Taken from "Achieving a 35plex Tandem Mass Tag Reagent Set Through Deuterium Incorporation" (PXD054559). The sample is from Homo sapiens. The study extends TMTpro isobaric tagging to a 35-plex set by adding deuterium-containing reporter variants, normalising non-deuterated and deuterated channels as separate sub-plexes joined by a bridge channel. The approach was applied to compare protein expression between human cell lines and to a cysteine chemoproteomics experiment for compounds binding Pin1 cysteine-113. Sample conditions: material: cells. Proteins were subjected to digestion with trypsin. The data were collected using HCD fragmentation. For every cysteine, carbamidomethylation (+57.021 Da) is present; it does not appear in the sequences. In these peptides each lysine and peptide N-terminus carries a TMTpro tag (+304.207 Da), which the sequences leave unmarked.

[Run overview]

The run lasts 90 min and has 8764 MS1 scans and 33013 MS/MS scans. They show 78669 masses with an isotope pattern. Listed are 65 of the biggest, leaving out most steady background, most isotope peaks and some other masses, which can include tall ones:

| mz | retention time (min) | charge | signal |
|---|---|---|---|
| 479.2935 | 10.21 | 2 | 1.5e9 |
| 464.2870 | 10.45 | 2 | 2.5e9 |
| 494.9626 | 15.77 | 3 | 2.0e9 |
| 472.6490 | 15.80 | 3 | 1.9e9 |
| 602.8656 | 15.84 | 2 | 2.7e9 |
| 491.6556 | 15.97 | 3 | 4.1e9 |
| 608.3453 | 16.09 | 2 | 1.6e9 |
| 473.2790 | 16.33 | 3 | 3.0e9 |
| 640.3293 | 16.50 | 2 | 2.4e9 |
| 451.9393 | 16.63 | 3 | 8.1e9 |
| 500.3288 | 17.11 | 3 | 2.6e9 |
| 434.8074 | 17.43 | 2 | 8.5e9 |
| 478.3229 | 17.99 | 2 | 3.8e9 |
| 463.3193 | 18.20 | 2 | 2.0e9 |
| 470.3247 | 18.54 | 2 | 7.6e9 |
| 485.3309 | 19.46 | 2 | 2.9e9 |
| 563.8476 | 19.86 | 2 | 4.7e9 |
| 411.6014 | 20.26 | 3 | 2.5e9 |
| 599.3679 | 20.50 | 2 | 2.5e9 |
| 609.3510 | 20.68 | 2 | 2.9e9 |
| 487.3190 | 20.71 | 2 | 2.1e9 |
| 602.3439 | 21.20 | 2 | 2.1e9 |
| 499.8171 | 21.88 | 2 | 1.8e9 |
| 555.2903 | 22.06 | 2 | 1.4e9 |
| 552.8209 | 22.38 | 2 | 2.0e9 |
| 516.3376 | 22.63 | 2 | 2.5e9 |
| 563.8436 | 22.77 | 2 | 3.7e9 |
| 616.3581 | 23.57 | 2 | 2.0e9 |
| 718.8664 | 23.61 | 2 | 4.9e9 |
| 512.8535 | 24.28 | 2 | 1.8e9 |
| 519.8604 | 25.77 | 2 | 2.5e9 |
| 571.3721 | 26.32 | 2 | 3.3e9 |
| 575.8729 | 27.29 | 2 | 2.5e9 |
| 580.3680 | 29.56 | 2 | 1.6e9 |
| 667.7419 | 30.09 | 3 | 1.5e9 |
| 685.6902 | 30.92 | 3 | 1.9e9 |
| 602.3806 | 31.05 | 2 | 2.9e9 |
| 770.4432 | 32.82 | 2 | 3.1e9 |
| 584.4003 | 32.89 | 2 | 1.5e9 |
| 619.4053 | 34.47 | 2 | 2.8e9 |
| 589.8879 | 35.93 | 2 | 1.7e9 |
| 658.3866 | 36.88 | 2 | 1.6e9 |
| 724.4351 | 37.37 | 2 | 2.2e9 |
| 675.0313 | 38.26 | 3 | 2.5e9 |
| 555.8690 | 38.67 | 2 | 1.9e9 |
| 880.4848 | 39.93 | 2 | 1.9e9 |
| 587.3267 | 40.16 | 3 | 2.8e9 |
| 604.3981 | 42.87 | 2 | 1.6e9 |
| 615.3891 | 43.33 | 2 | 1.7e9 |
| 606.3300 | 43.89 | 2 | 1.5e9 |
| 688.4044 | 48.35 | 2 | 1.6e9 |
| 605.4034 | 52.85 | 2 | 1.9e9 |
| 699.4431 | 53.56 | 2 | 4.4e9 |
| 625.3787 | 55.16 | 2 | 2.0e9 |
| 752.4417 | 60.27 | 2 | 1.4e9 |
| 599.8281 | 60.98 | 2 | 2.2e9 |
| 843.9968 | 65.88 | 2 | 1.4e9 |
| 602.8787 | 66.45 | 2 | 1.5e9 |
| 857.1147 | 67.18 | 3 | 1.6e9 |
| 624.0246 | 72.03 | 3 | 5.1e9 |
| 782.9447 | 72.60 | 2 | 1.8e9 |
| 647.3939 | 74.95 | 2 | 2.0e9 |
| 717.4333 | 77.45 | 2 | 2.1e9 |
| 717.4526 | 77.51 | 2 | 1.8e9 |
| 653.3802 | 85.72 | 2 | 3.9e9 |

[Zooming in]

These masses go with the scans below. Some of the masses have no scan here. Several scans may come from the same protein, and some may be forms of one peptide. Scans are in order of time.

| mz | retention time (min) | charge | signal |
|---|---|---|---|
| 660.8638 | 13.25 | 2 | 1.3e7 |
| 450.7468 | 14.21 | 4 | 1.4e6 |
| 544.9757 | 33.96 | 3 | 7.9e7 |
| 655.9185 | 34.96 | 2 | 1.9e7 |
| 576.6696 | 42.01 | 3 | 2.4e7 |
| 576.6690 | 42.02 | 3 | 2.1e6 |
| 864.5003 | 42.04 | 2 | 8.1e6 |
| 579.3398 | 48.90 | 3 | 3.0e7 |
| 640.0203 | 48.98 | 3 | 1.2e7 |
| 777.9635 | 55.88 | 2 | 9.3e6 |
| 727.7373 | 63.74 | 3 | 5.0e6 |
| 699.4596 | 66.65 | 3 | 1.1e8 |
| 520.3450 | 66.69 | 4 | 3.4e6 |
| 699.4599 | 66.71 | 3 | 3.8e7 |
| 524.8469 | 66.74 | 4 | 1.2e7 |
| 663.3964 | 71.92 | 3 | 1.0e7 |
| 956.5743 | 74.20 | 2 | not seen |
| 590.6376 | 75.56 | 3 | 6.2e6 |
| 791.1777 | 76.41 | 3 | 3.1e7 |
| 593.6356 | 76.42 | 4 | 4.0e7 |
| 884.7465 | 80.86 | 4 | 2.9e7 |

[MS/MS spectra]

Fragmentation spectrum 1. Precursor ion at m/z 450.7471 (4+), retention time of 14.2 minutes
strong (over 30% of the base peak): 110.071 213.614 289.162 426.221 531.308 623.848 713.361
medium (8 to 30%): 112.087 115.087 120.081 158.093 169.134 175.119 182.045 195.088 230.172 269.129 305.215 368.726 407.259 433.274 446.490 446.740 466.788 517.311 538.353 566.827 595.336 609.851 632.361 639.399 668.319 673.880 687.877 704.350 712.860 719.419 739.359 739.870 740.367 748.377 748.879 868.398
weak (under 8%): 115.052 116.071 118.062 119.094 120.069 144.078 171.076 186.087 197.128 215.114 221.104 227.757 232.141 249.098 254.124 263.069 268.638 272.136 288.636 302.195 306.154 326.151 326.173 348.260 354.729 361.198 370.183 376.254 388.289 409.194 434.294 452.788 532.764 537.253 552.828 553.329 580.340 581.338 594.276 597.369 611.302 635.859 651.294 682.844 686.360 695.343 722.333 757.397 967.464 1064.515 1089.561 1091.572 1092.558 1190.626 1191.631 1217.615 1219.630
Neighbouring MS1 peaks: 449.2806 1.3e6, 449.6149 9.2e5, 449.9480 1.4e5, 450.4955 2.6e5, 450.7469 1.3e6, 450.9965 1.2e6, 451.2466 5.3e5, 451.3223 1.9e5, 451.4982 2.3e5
Proposed sequence: AGFRPVEAGGQHGGR
Certainty: 99%
From: Protein CASC3 (CASC3, O15234)
Matched peaks: y1 (175.119); y2 (232.141); y3 (289.162); y4 (426.221); y4(2+) (213.614); y6 (611.302); y6(2+) (306.154); y7 (668.319); y8 (739.359); y8(2+) (370.183); y9 (868.398); y10 (967.464); y11 (1064.515); y11(2+) (532.764); y14(2+) (712.860); b1 (376.254); b2 (433.274); b3 (580.340); b4(2+) (368.726); b6(2+) (466.788); b7(2+) (531.308); b8(2+) (566.827); b9(2+) (595.336); b10(2+) (623.848); b11(2+) (687.877); y1-NH3 (158.093); y2-NH3 (215.114); y3-NH3 (272.136); y4-NH3 (409.194); y5-NH3 (537.253); y5-NH3(2+) (269.129); y6-NH3 (594.276); y7-NH3 (651.294); y7-NH3(2+) (326.151); y8-NH3 (722.333); y14-NH3(2+) (704.350); b4-NH3 (719.419); a1 (348.260); prec-NH3(4+) (446.490); int. GG (115.052); int. PV-CO (169.134); int. GQ (186.087); int. HG (195.088); int. PV (197.128); int. PVE (326.173); int. GFR (361.198); H immonium (110.071); R-NH3 immonium (112.087); F immonium (120.081); cleaved tag (305.215); prec-NH3(4+)+i (446.740); y14(2+)+i (713.361)

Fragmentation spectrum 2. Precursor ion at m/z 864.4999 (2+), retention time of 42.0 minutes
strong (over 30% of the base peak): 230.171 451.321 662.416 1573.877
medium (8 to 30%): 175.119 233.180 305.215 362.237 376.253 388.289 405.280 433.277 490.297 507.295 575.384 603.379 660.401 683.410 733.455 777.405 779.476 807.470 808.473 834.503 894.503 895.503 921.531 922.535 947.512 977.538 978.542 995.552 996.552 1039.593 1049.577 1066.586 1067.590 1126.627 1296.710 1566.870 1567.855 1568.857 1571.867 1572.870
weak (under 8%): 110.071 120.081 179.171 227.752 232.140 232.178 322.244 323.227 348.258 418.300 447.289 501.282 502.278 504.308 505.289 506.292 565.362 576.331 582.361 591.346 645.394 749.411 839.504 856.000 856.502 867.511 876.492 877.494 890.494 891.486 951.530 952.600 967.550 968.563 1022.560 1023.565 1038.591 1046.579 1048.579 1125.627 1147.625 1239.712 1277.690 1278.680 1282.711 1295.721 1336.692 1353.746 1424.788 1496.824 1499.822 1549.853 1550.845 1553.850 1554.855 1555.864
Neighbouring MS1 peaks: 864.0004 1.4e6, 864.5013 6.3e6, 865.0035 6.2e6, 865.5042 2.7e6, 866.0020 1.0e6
Proposed sequence: GAGLGFSTAPNK
Certainty: 99%
From: Lysine-rich nucleolar protein 1 (KNOP1, Q1ED39)
Matched peaks: y1 (451.321); y2 (565.362); y3 (662.416); y4 (733.455); y5 (834.503); y6 (921.531); y8 (1125.627); y10 (1295.721); b1 (362.237); b2 (433.277); b3 (490.297); b4 (603.379); b5 (660.401); b6 (807.470); b7 (894.503); b8 (995.552); b9 (1066.586); b11 (1277.690); y3-NH3 (645.394); b7-H2O (876.492); b8-H2O (977.538); b9-H2O (1048.579); a2 (405.280); a4 (575.384); a6 (779.476); a8 (967.550); a9 (1038.591); F immonium (120.081); cleaved tag (305.215); b7-H2O+i (877.494)

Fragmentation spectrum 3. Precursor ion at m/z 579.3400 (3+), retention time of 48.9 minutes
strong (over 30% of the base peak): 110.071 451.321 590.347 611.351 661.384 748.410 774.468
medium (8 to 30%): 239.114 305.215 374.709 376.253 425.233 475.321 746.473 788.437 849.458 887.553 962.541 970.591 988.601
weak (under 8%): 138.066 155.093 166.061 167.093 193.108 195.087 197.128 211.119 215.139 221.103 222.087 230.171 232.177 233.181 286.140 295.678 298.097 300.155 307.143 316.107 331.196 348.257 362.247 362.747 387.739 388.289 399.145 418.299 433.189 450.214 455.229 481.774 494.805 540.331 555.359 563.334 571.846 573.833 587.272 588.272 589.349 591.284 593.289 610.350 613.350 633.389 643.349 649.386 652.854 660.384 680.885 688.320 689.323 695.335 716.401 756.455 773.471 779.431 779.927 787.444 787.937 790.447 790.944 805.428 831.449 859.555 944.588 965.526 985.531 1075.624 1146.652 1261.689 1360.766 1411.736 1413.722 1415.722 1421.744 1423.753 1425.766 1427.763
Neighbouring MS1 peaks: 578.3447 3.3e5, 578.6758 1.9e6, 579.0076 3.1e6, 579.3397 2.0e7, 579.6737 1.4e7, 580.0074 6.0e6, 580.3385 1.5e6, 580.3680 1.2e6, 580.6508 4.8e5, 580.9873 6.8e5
Proposed sequence: AVDALLTHCK
Certainty: 99%
From: Ribosomal L1 domain-containing protein 1 (RSL1D1, O76021)
Matched peaks: y1 (451.321); y2 (611.351); y3 (748.410); y3(2+) (374.709); y4 (849.458); y4(2+) (425.233); y5 (962.541); y5(2+) (481.774); y6 (1075.624); y7(2+) (573.833); y8 (1261.689); y9 (1360.766); y9(2+) (680.885); b1 (376.253); b2 (475.321); b3 (590.347); b4 (661.384); b5 (774.468); b6 (887.553); b7 (988.601); b8(2+) (563.334); b9(2+) (643.349); y4-H2O (831.449); b5-H2O (756.455); b7-H2O (970.591); a1 (348.257); a4 (633.389); a5 (746.473); a6 (859.555); int. LT-H2O (197.128); int. TH-CO (211.119); int. LT (215.139); int. TH-H2O (221.103); int. TH (239.114); int. VDA (286.140); int. HC (298.097); int. DAL (300.155); int. THC (399.145); H immonium (110.071); cleaved tag (305.215)

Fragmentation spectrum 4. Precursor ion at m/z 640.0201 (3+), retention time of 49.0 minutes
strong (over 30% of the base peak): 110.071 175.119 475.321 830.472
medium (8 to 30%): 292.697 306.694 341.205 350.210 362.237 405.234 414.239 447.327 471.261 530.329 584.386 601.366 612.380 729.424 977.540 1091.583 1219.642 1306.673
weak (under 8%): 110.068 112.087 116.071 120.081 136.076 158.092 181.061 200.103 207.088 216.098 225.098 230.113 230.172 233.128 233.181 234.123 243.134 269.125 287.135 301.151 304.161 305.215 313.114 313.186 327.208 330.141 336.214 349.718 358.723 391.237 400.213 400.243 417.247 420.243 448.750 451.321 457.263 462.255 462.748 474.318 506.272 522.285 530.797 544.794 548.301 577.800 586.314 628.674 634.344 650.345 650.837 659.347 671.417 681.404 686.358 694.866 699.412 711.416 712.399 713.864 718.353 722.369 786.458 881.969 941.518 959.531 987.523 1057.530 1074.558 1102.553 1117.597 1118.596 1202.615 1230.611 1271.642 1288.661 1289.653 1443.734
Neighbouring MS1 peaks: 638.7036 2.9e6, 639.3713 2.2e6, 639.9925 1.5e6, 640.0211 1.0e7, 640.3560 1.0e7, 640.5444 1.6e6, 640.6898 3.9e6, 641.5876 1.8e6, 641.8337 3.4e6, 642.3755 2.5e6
Proposed sequence: GLHSQNFTQALLER
Certainty: 99%
From: Ribosomal biogenesis protein LAS1L (LAS1L, Q9Y4W2)
Matched peaks: y1 (175.119); y2 (304.161); y3 (417.247); y4 (530.329); y5 (601.366); y6 (729.424); y7 (830.472); y8 (977.540); y9 (1091.583); y10 (1219.642); y11 (1306.673); y12 (1443.734); y12(2+) (722.369); b1 (362.237); b2 (475.321); b3 (612.380); b3(2+) (306.694); b4 (699.412); b4(2+) (350.210); b5(2+) (414.239); b6 (941.518); b6(2+) (471.261); b7(2+) (544.794); b9(2+) (659.347); b10(2+) (694.866); y1-NH3 (158.092); y2-NH3 (287.135); y6-H2O (711.416); y6-NH3 (712.399); y8-H2O (959.531); y9-NH3 (1074.558); y10-NH3 (1202.615); y11-H2O (1288.661); y11-NH3 (1289.653); y12-NH3(2+) (713.864); b4-H2O (681.404); b4-H2O(2+) (341.205); b5-H2O(2+) (405.234); b6-H2O(2+) (462.255); b6-NH3(2+) (462.748); b8-H2O(2+) (586.314); b9-H2O(2+) (650.345); b9-NH3(2+) (650.837); b10-NH3(2+) (686.358); a2 (447.327); a3 (584.386); a4 (671.417); prec-NH3(3+) (634.344); int. QA (200.103); int. HS-H2O (207.088); int. SQ (216.098); int. HS (225.098); int. TQ (230.113); int. LE (243.134); int. TQA (301.151); int. QAL (313.186); int. SQN (330.141); H immonium (110.071); R-NH3 immonium (112.087); F immonium (120.081); cleaved tag (305.215)

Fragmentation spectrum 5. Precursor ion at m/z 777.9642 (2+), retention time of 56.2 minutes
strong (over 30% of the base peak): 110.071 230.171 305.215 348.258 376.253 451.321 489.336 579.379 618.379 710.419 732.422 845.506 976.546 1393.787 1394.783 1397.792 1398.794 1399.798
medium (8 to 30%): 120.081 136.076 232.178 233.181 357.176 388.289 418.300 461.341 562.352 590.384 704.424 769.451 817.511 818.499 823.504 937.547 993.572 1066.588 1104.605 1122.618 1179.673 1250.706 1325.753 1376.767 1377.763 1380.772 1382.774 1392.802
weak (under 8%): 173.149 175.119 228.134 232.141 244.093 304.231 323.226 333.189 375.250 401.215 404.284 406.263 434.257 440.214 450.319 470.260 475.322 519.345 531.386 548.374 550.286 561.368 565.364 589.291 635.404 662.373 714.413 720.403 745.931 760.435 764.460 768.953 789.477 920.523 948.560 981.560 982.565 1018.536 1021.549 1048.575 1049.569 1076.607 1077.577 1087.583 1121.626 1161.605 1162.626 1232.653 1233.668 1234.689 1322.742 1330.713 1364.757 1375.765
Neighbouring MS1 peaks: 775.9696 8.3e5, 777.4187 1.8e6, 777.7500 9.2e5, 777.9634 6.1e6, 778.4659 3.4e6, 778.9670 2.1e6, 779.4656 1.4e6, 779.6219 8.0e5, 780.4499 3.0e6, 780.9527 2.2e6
Proposed sequence: AIENLMQK
Certainty: 99%
From: Zinc-regulated GTPase metalloprotein activator 1E (ZNG1E, Q5RIA9) (or a close relative)
Matched peaks: y1 (451.321); y2 (579.379); y3 (710.419); y4 (823.504); y5 (937.547); y6 (1066.588); y7 (1179.673); b1 (376.253); b2 (489.336); b3 (618.379); b4 (732.422); b5 (845.506); b6 (976.546); b7 (1104.605); y2-H2O (561.368); y2-NH3 (562.352); y5-NH3 (920.523); y6-H2O (1048.575); y6-NH3 (1049.569); b4-H2O (714.413); b7-NH3 (1087.583); a1 (348.258); a2 (461.341); a3 (590.384); a4 (704.424); a5 (817.511); a7 (1076.607); prec-H2O(2+) (768.953); prec-NH3(2+) (769.451); int. NL (228.134); int. EN (244.093); int. IEN (357.176); int. IENL (470.260); cleaved tag (305.215)

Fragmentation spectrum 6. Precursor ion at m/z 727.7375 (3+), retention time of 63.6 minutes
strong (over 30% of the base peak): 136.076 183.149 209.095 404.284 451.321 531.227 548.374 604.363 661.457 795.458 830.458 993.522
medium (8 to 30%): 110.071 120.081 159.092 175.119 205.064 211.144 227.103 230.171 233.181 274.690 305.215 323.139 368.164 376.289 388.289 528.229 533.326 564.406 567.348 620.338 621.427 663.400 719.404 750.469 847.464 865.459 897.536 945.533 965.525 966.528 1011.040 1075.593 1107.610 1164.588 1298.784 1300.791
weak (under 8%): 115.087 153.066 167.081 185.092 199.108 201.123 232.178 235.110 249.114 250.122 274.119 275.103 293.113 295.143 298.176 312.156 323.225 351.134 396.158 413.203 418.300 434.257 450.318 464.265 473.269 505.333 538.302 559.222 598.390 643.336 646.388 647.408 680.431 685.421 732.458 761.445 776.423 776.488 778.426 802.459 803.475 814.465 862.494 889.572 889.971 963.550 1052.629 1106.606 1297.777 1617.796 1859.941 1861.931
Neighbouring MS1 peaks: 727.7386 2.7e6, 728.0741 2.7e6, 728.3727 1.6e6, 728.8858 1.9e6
Proposed sequence: VEAPEYIPISDDPK
Certainty: 99%
From: Lysine-rich nucleolar protein 1 (KNOP1, Q1ED39)
Matched peaks: y1 (451.321); y2 (548.374); y2(2+) (274.690); y3 (663.400); y4 (778.426); y5 (865.459); y7 (1075.593); y7(2+) (538.302); b1 (404.284); b2 (533.326); b3 (604.363); b5 (830.458); b6 (993.522); b7 (1106.606); a1 (376.289); a2 (505.333); a5 (802.459); a6 (965.525); int. PIS (298.176); int. PISD (413.203); int. PISDD (528.229); Y immonium (136.076); cleaved tag (305.215); a6+i (966.528); b7+i (1107.610)

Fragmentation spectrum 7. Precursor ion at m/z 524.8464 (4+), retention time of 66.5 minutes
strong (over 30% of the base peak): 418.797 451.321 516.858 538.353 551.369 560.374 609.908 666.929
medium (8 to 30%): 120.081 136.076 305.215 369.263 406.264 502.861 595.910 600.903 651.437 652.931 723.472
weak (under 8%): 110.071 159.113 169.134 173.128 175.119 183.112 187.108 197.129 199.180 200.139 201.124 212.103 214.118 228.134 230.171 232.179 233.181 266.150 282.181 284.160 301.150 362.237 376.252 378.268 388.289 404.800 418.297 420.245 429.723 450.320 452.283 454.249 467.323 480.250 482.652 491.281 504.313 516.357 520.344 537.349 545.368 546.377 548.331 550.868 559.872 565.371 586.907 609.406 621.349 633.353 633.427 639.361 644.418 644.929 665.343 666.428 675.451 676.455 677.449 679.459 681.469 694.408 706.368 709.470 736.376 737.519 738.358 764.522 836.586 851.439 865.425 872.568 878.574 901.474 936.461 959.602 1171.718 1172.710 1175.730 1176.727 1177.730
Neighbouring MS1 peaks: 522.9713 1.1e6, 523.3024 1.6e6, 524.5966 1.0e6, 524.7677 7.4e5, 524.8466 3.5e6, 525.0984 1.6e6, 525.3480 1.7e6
Proposed sequence: KVPVSVNLLSK
Certainty: 99%
From: Ribosomal L1 domain-containing protein 1 (RSL1D1, O76021)
Matched peaks: y1 (451.321); y2 (538.353); y3 (651.437); y4 (764.522); b1 (737.519); b1(2+) (369.263); b2 (836.586); b2(2+) (418.797); b3(2+) (467.323); b4(2+) (516.858); b5(2+) (560.374); b6(2+) (609.908); b7(2+) (666.929); b8(2+) (723.472); y3-H2O (633.427); b5-H2O(2+) (551.369); b6-H2O(2+) (600.903); prec-H2O(4+) (520.344); int. VS-CO (159.113); int. VP-CO (169.134); int. LS-CO (173.128); int. LS-H2O (183.112); int. VS (187.108); int. VP (197.129); int. NL-CO (200.139); int. LS (201.124); int. VN (214.118); int. NL (228.134); int. PVS-H2O (266.150); int. PVS (284.160); int. SVN (301.150); cleaved tag (305.215)

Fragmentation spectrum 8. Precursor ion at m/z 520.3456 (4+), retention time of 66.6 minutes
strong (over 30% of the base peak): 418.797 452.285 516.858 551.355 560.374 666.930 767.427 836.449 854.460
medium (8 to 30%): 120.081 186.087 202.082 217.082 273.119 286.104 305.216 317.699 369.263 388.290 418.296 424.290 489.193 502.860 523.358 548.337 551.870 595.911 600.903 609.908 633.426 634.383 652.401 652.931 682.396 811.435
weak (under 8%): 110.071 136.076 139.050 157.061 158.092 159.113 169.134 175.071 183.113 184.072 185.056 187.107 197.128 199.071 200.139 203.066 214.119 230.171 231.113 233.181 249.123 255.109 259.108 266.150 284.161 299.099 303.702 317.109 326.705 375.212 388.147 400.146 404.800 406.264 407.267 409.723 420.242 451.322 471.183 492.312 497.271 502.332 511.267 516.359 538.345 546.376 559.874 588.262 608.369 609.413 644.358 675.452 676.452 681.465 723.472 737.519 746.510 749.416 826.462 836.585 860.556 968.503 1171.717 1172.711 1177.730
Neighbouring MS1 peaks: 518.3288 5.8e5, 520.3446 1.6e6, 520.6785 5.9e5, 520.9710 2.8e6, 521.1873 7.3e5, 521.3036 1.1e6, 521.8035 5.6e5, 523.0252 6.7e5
Against scan 7, the neutral mass is about 18.00 Da lighter. Shared peaks include scan 7's b2, b2(2+), b4(2+), b5(2+), b6(2+), b7(2+), b8(2+) and y1. Moved by the same mass: that scan's y3 to 633.426, y4 to 746.510.
Proposed sequence: KVPVSVNLLS(-18.01)K
Certainty: 90%
From: Ribosomal L1 domain-containing protein 1 (RSL1D1, O76021)
Matched peaks: y1 (451.322); y3 (633.426); y4 (746.510); y5 (860.556); b1 (737.519); b1(2+) (369.263); b2 (836.585); b2(2+) (418.797); b4(2+) (516.858); b5(2+) (560.374); b6(2+) (609.908); b7(2+) (666.930); b8(2+) (723.472); y2-H2O (502.332); b6-H2O(2+) (600.903); int. PVS-H2O (266.150); int. PVS (284.161); int. PVSVN (497.271); cleaved tag (305.216)

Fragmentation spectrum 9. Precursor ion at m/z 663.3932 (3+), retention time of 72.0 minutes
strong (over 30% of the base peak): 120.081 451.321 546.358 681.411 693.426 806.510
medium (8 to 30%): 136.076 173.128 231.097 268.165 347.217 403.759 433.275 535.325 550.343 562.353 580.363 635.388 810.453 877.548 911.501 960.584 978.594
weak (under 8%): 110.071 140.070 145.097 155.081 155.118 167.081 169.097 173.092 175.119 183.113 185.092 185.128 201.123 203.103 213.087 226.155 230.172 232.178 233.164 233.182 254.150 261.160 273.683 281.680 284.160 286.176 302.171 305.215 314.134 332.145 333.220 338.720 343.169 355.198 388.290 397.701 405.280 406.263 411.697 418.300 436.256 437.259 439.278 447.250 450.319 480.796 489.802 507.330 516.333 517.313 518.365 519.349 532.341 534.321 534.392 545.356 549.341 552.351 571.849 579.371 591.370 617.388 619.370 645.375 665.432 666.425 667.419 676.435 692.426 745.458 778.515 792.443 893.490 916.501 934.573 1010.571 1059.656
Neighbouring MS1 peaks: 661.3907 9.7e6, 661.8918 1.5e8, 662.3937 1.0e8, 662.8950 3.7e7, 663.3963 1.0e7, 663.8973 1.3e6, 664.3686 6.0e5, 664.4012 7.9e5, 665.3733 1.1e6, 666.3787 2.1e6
Proposed sequence: QLFIATVTETEK
Certainty: 99%
From: Zinc-regulated GTPase metalloprotein activator 1E (ZNG1E, Q5RIA9) (or a close relative)
Matched peaks: y1 (451.321); y2 (580.363); y3 (681.411); y4 (810.453); y5 (911.501); y6 (1010.571); b1 (433.275); b2 (546.358); b3 (693.426); b4 (806.510); b5 (877.548); b6 (978.594); y2-H2O (562.353); y2-H2O(2+) (281.680); y4-H2O (792.443); y5-H2O (893.490); y5-H2O(2+) (447.250); b6-H2O (960.584); b7-H2O (1059.656); a1 (405.280); a2 (518.365); a3 (665.432); a4 (778.515); int. AT-CO (145.097); int. AT-H2O (155.081); int. AT (173.092); int. TV-CO (173.128); int. TV-H2O (183.113); int. IA (185.128); int. TV (201.123); int. TE-CO (203.103); int. TE-H2O (213.087); int. TE (231.097); int. LF-CO (233.164); int. LF (261.160); int. IAT-H2O (268.165); int. TVT-H2O (284.160); int. IAT (286.176); int. TVT (302.171); int. TET-H2O (314.134); int. TET (332.145); F immonium (120.081); cleaved tag (305.215)

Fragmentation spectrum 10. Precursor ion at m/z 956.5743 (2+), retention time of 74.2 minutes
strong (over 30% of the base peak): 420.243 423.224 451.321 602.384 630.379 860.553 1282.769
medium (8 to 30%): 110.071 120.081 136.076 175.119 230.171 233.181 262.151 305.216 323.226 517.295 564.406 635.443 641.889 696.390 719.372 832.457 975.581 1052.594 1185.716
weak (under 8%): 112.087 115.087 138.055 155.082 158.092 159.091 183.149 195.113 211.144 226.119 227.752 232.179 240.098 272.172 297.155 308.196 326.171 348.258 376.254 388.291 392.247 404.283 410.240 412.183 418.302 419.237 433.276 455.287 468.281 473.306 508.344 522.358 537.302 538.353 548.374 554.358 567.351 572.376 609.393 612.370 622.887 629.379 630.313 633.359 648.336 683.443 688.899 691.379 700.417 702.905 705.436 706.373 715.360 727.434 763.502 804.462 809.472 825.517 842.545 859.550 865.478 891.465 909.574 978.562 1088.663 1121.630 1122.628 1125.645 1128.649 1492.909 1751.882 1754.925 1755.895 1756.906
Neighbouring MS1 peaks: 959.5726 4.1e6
Proposed sequence: no confident match

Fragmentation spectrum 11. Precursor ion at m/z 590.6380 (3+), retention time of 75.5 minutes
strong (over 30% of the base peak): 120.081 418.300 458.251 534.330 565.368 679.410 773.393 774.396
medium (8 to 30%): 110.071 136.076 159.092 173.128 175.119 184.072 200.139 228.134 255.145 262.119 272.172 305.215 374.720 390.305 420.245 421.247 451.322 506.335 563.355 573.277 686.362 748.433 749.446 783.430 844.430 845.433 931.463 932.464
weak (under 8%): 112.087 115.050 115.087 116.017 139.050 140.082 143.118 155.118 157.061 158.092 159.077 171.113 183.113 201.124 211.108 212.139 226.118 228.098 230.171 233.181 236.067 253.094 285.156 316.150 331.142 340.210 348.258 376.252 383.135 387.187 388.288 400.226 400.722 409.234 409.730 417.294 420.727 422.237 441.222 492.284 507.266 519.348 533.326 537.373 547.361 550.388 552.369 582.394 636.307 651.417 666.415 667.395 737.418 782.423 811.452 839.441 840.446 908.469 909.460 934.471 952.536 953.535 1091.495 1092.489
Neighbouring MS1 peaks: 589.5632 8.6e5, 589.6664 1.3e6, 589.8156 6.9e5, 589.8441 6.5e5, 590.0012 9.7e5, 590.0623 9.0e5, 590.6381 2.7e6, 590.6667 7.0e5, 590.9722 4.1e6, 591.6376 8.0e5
Proposed sequence: LFNCSASLDWPR
Certainty: 99%
From: Ribosomal biogenesis protein LAS1L (LAS1L, Q9Y4W2)
Matched peaks: y1 (175.119); y2 (272.172); y3 (458.251); y4 (573.277); y5 (686.362); y6 (773.393); y7 (844.430); y8 (931.463); y9 (1091.495); b1 (418.300); b2 (565.368); b3 (679.410); b4 (839.441); y1-NH3 (158.092); y2-NH3 (255.145); y3-NH3 (441.222); b2-H2O (547.361); b5-H2O (908.469); a1 (390.305); a2 (537.373); a3 (651.417); int. SA (159.077); int. SL-CO (173.128); int. SL-H2O (183.113); int. SL (201.124); int. FN (262.119); int. SLD (316.150); int. ASLD (387.187); R-NH3 immonium (112.087); F immonium (120.081); W immonium (159.092); cleaved tag (305.215); y9+i (1092.489)

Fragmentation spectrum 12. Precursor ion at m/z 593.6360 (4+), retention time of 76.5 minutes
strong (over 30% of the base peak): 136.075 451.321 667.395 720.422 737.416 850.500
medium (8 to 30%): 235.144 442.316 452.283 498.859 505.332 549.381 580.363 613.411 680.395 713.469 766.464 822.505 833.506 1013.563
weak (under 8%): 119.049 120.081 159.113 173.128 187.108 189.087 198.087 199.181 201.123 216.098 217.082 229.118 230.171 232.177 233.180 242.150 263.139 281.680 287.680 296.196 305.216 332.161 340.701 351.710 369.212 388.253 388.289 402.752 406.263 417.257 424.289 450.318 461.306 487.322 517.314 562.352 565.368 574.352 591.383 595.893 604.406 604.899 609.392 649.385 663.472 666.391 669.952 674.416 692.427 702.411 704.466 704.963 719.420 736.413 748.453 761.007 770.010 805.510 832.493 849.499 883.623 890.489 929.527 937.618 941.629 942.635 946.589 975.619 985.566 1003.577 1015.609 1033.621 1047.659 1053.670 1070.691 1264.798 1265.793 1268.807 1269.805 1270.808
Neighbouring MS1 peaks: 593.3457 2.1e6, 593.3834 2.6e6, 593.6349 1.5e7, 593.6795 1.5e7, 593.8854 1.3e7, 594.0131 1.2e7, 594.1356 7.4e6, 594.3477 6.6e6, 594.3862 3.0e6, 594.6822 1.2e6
Proposed sequence: TVSQIISLQTLKK
Certainty: 99%
From: Ribosomal L1 domain-containing protein 1 (RSL1D1, O76021)
Matched peaks: y1 (451.321); y2 (883.623); y2(2+) (442.316); y3(2+) (498.859); y4(2+) (549.381); y5(2+) (613.411); y6(2+) (669.952); y7(2+) (713.469); y8(2+) (770.010); b1 (406.263); b2 (505.332); b4 (720.422); b5 (833.506); b6 (946.589); b7 (1033.621); y5-H2O(2+) (604.406); y5-NH3(2+) (604.899); y7-H2O(2+) (704.466); y8-H2O(2+) (761.007); b2-H2O (487.322); b3-H2O (574.352); b4-H2O (702.411); b7-H2O (1015.609); a4 (692.427); a5 (805.510); cleaved tag (305.216); y7-H2O(2+)+i (704.963)

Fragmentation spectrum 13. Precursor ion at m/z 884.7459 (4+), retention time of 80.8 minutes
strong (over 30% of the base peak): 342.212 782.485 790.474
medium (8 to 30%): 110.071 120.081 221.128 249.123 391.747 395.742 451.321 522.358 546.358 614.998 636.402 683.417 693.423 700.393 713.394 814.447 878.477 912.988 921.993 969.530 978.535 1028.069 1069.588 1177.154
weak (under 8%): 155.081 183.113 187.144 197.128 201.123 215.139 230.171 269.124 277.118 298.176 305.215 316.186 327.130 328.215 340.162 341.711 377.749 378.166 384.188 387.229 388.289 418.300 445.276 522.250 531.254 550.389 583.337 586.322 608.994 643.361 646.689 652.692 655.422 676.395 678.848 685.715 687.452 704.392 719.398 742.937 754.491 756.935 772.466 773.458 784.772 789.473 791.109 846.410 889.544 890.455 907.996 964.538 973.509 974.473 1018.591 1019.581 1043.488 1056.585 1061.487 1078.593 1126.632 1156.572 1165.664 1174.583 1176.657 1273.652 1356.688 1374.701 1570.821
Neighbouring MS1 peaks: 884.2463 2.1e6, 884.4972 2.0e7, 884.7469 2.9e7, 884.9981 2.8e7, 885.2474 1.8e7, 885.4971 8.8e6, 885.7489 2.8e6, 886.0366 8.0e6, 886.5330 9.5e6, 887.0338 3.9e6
Proposed sequence: LQHVPGTQPHLDQSIVTITFEVPGNAK via the M+1 peak
Certainty: 99%
From: Zinc-regulated GTPase metalloprotein activator 1E (ZNG1E, Q5RIA9) (or a close relative)
Matched peaks: y1 (451.321); y2 (522.358); y3 (636.402); y4 (693.423); y5 (790.474); y5(2+) (395.742); y6 (889.544); y6(2+) (445.276); y7 (1018.591); b1 (418.300); b2 (546.358); b3 (683.417); b3(2+) (342.212); b4 (782.485); b4(2+) (391.747); b8 (1165.664); b8(2+) (583.337); b10(2+) (700.393); b11(2+) (756.935); b12(2+) (814.447); b13(2+) (878.477); b14(2+) (921.993); b14(3+) (614.998); b15(2+) (978.535); b15(3+) (652.692); b16(2+) (1028.069); b16(3+) (685.715); b17(2+) (1078.593); b17(3+) (719.398); y4-NH3 (676.395); y5-NH3(2+) (387.229); b14-H2O(2+) (912.988); b15-H2O(2+) (969.530); b17-H2O(2+) (1069.588); b18-NH3(2+) (1126.632); b19-H2O(2+) (1176.657); b19-NH3(2+) (1177.154); a3 (655.422); a4 (754.491); int. PG (155.081); int. SI-H2O (183.113); int. TI-CO (187.144); int. VP (197.128); int. SI (201.123); int. TI (215.139); int. TF-CO (221.128); int. TF (249.123); int. PGN (269.124); int. FE (277.118); int. TIT-H2O (298.176); int. TIT (316.186); int. PGNA (340.162); int. TFE (378.166); int. PGTQ (384.188); H immonium (110.071); F immonium (120.081); cleaved tag (305.215)

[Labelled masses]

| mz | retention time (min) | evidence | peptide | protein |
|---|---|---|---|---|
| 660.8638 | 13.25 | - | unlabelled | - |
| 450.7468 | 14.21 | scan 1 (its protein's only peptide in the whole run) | AGFRPVEAGGQHGGR | CASC3 (rests on one peptide) |
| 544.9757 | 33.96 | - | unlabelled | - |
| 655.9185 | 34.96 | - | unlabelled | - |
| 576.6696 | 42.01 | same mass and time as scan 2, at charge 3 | GAGLGFSTAPNK | KNOP1 |
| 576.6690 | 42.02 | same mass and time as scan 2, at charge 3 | GAGLGFSTAPNK | KNOP1 |
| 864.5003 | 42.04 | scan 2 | GAGLGFSTAPNK | KNOP1 |
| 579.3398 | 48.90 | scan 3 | AVDALLTHCK | RSL1D1 |
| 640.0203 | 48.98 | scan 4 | GLHSQNFTQALLER | LAS1L |
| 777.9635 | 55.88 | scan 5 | AIENLMQK | ZNG1E (or a close relative) |
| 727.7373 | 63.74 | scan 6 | VEAPEYIPISDDPK | KNOP1 |
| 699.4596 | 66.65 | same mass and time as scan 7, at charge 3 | KVPVSVNLLSK | RSL1D1 |
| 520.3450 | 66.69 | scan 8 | KVPVSVNLLS(-18.01)K | RSL1D1 |
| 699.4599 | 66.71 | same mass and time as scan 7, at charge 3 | KVPVSVNLLSK | RSL1D1 |
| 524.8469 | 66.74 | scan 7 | KVPVSVNLLSK | RSL1D1 |
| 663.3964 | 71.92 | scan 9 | QLFIATVTETEK | ZNG1E (or a close relative) |
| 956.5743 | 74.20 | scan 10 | unlabelled | - |
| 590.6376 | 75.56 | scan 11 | LFNCSASLDWPR | LAS1L |
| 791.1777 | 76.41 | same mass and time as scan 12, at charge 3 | TVSQIISLQTLKK | RSL1D1 |
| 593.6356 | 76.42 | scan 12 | TVSQIISLQTLKK | RSL1D1 |
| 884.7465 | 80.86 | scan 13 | LQHVPGTQPHLDQSIVTITFEVPGNAK via the M+1 peak | ZNG1E (or a close relative) |

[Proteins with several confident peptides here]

- Scans 2 and 6: 2 peptides of Lysine-rich nucleolar protein 1 (KNOP1, Q1ED39). These scans cover residues 250-263 and 431-442 of its 458 residues.
- Scans 3, 7, 8 and 12: 3 peptides of Ribosomal L1 domain-containing protein 1 (RSL1D1, O76021). These scans cover residues 39-48, 125-137 and 178-188 of its 490 residues.
- Scans 4 and 11: 2 peptides of Ribosomal biogenesis protein LAS1L (LAS1L, Q9Y4W2). These scans cover residues 388-401 and 453-464 of its 734 residues.
- Scans 5, 9 and 13: 3 peptides of Zinc-regulated GTPase metalloprotein activator 1E (ZNG1E, Q5RIA9). These scans cover residues 119-126, 260-286 and 371-382 of its 395 residues. Each could also come from a close relative.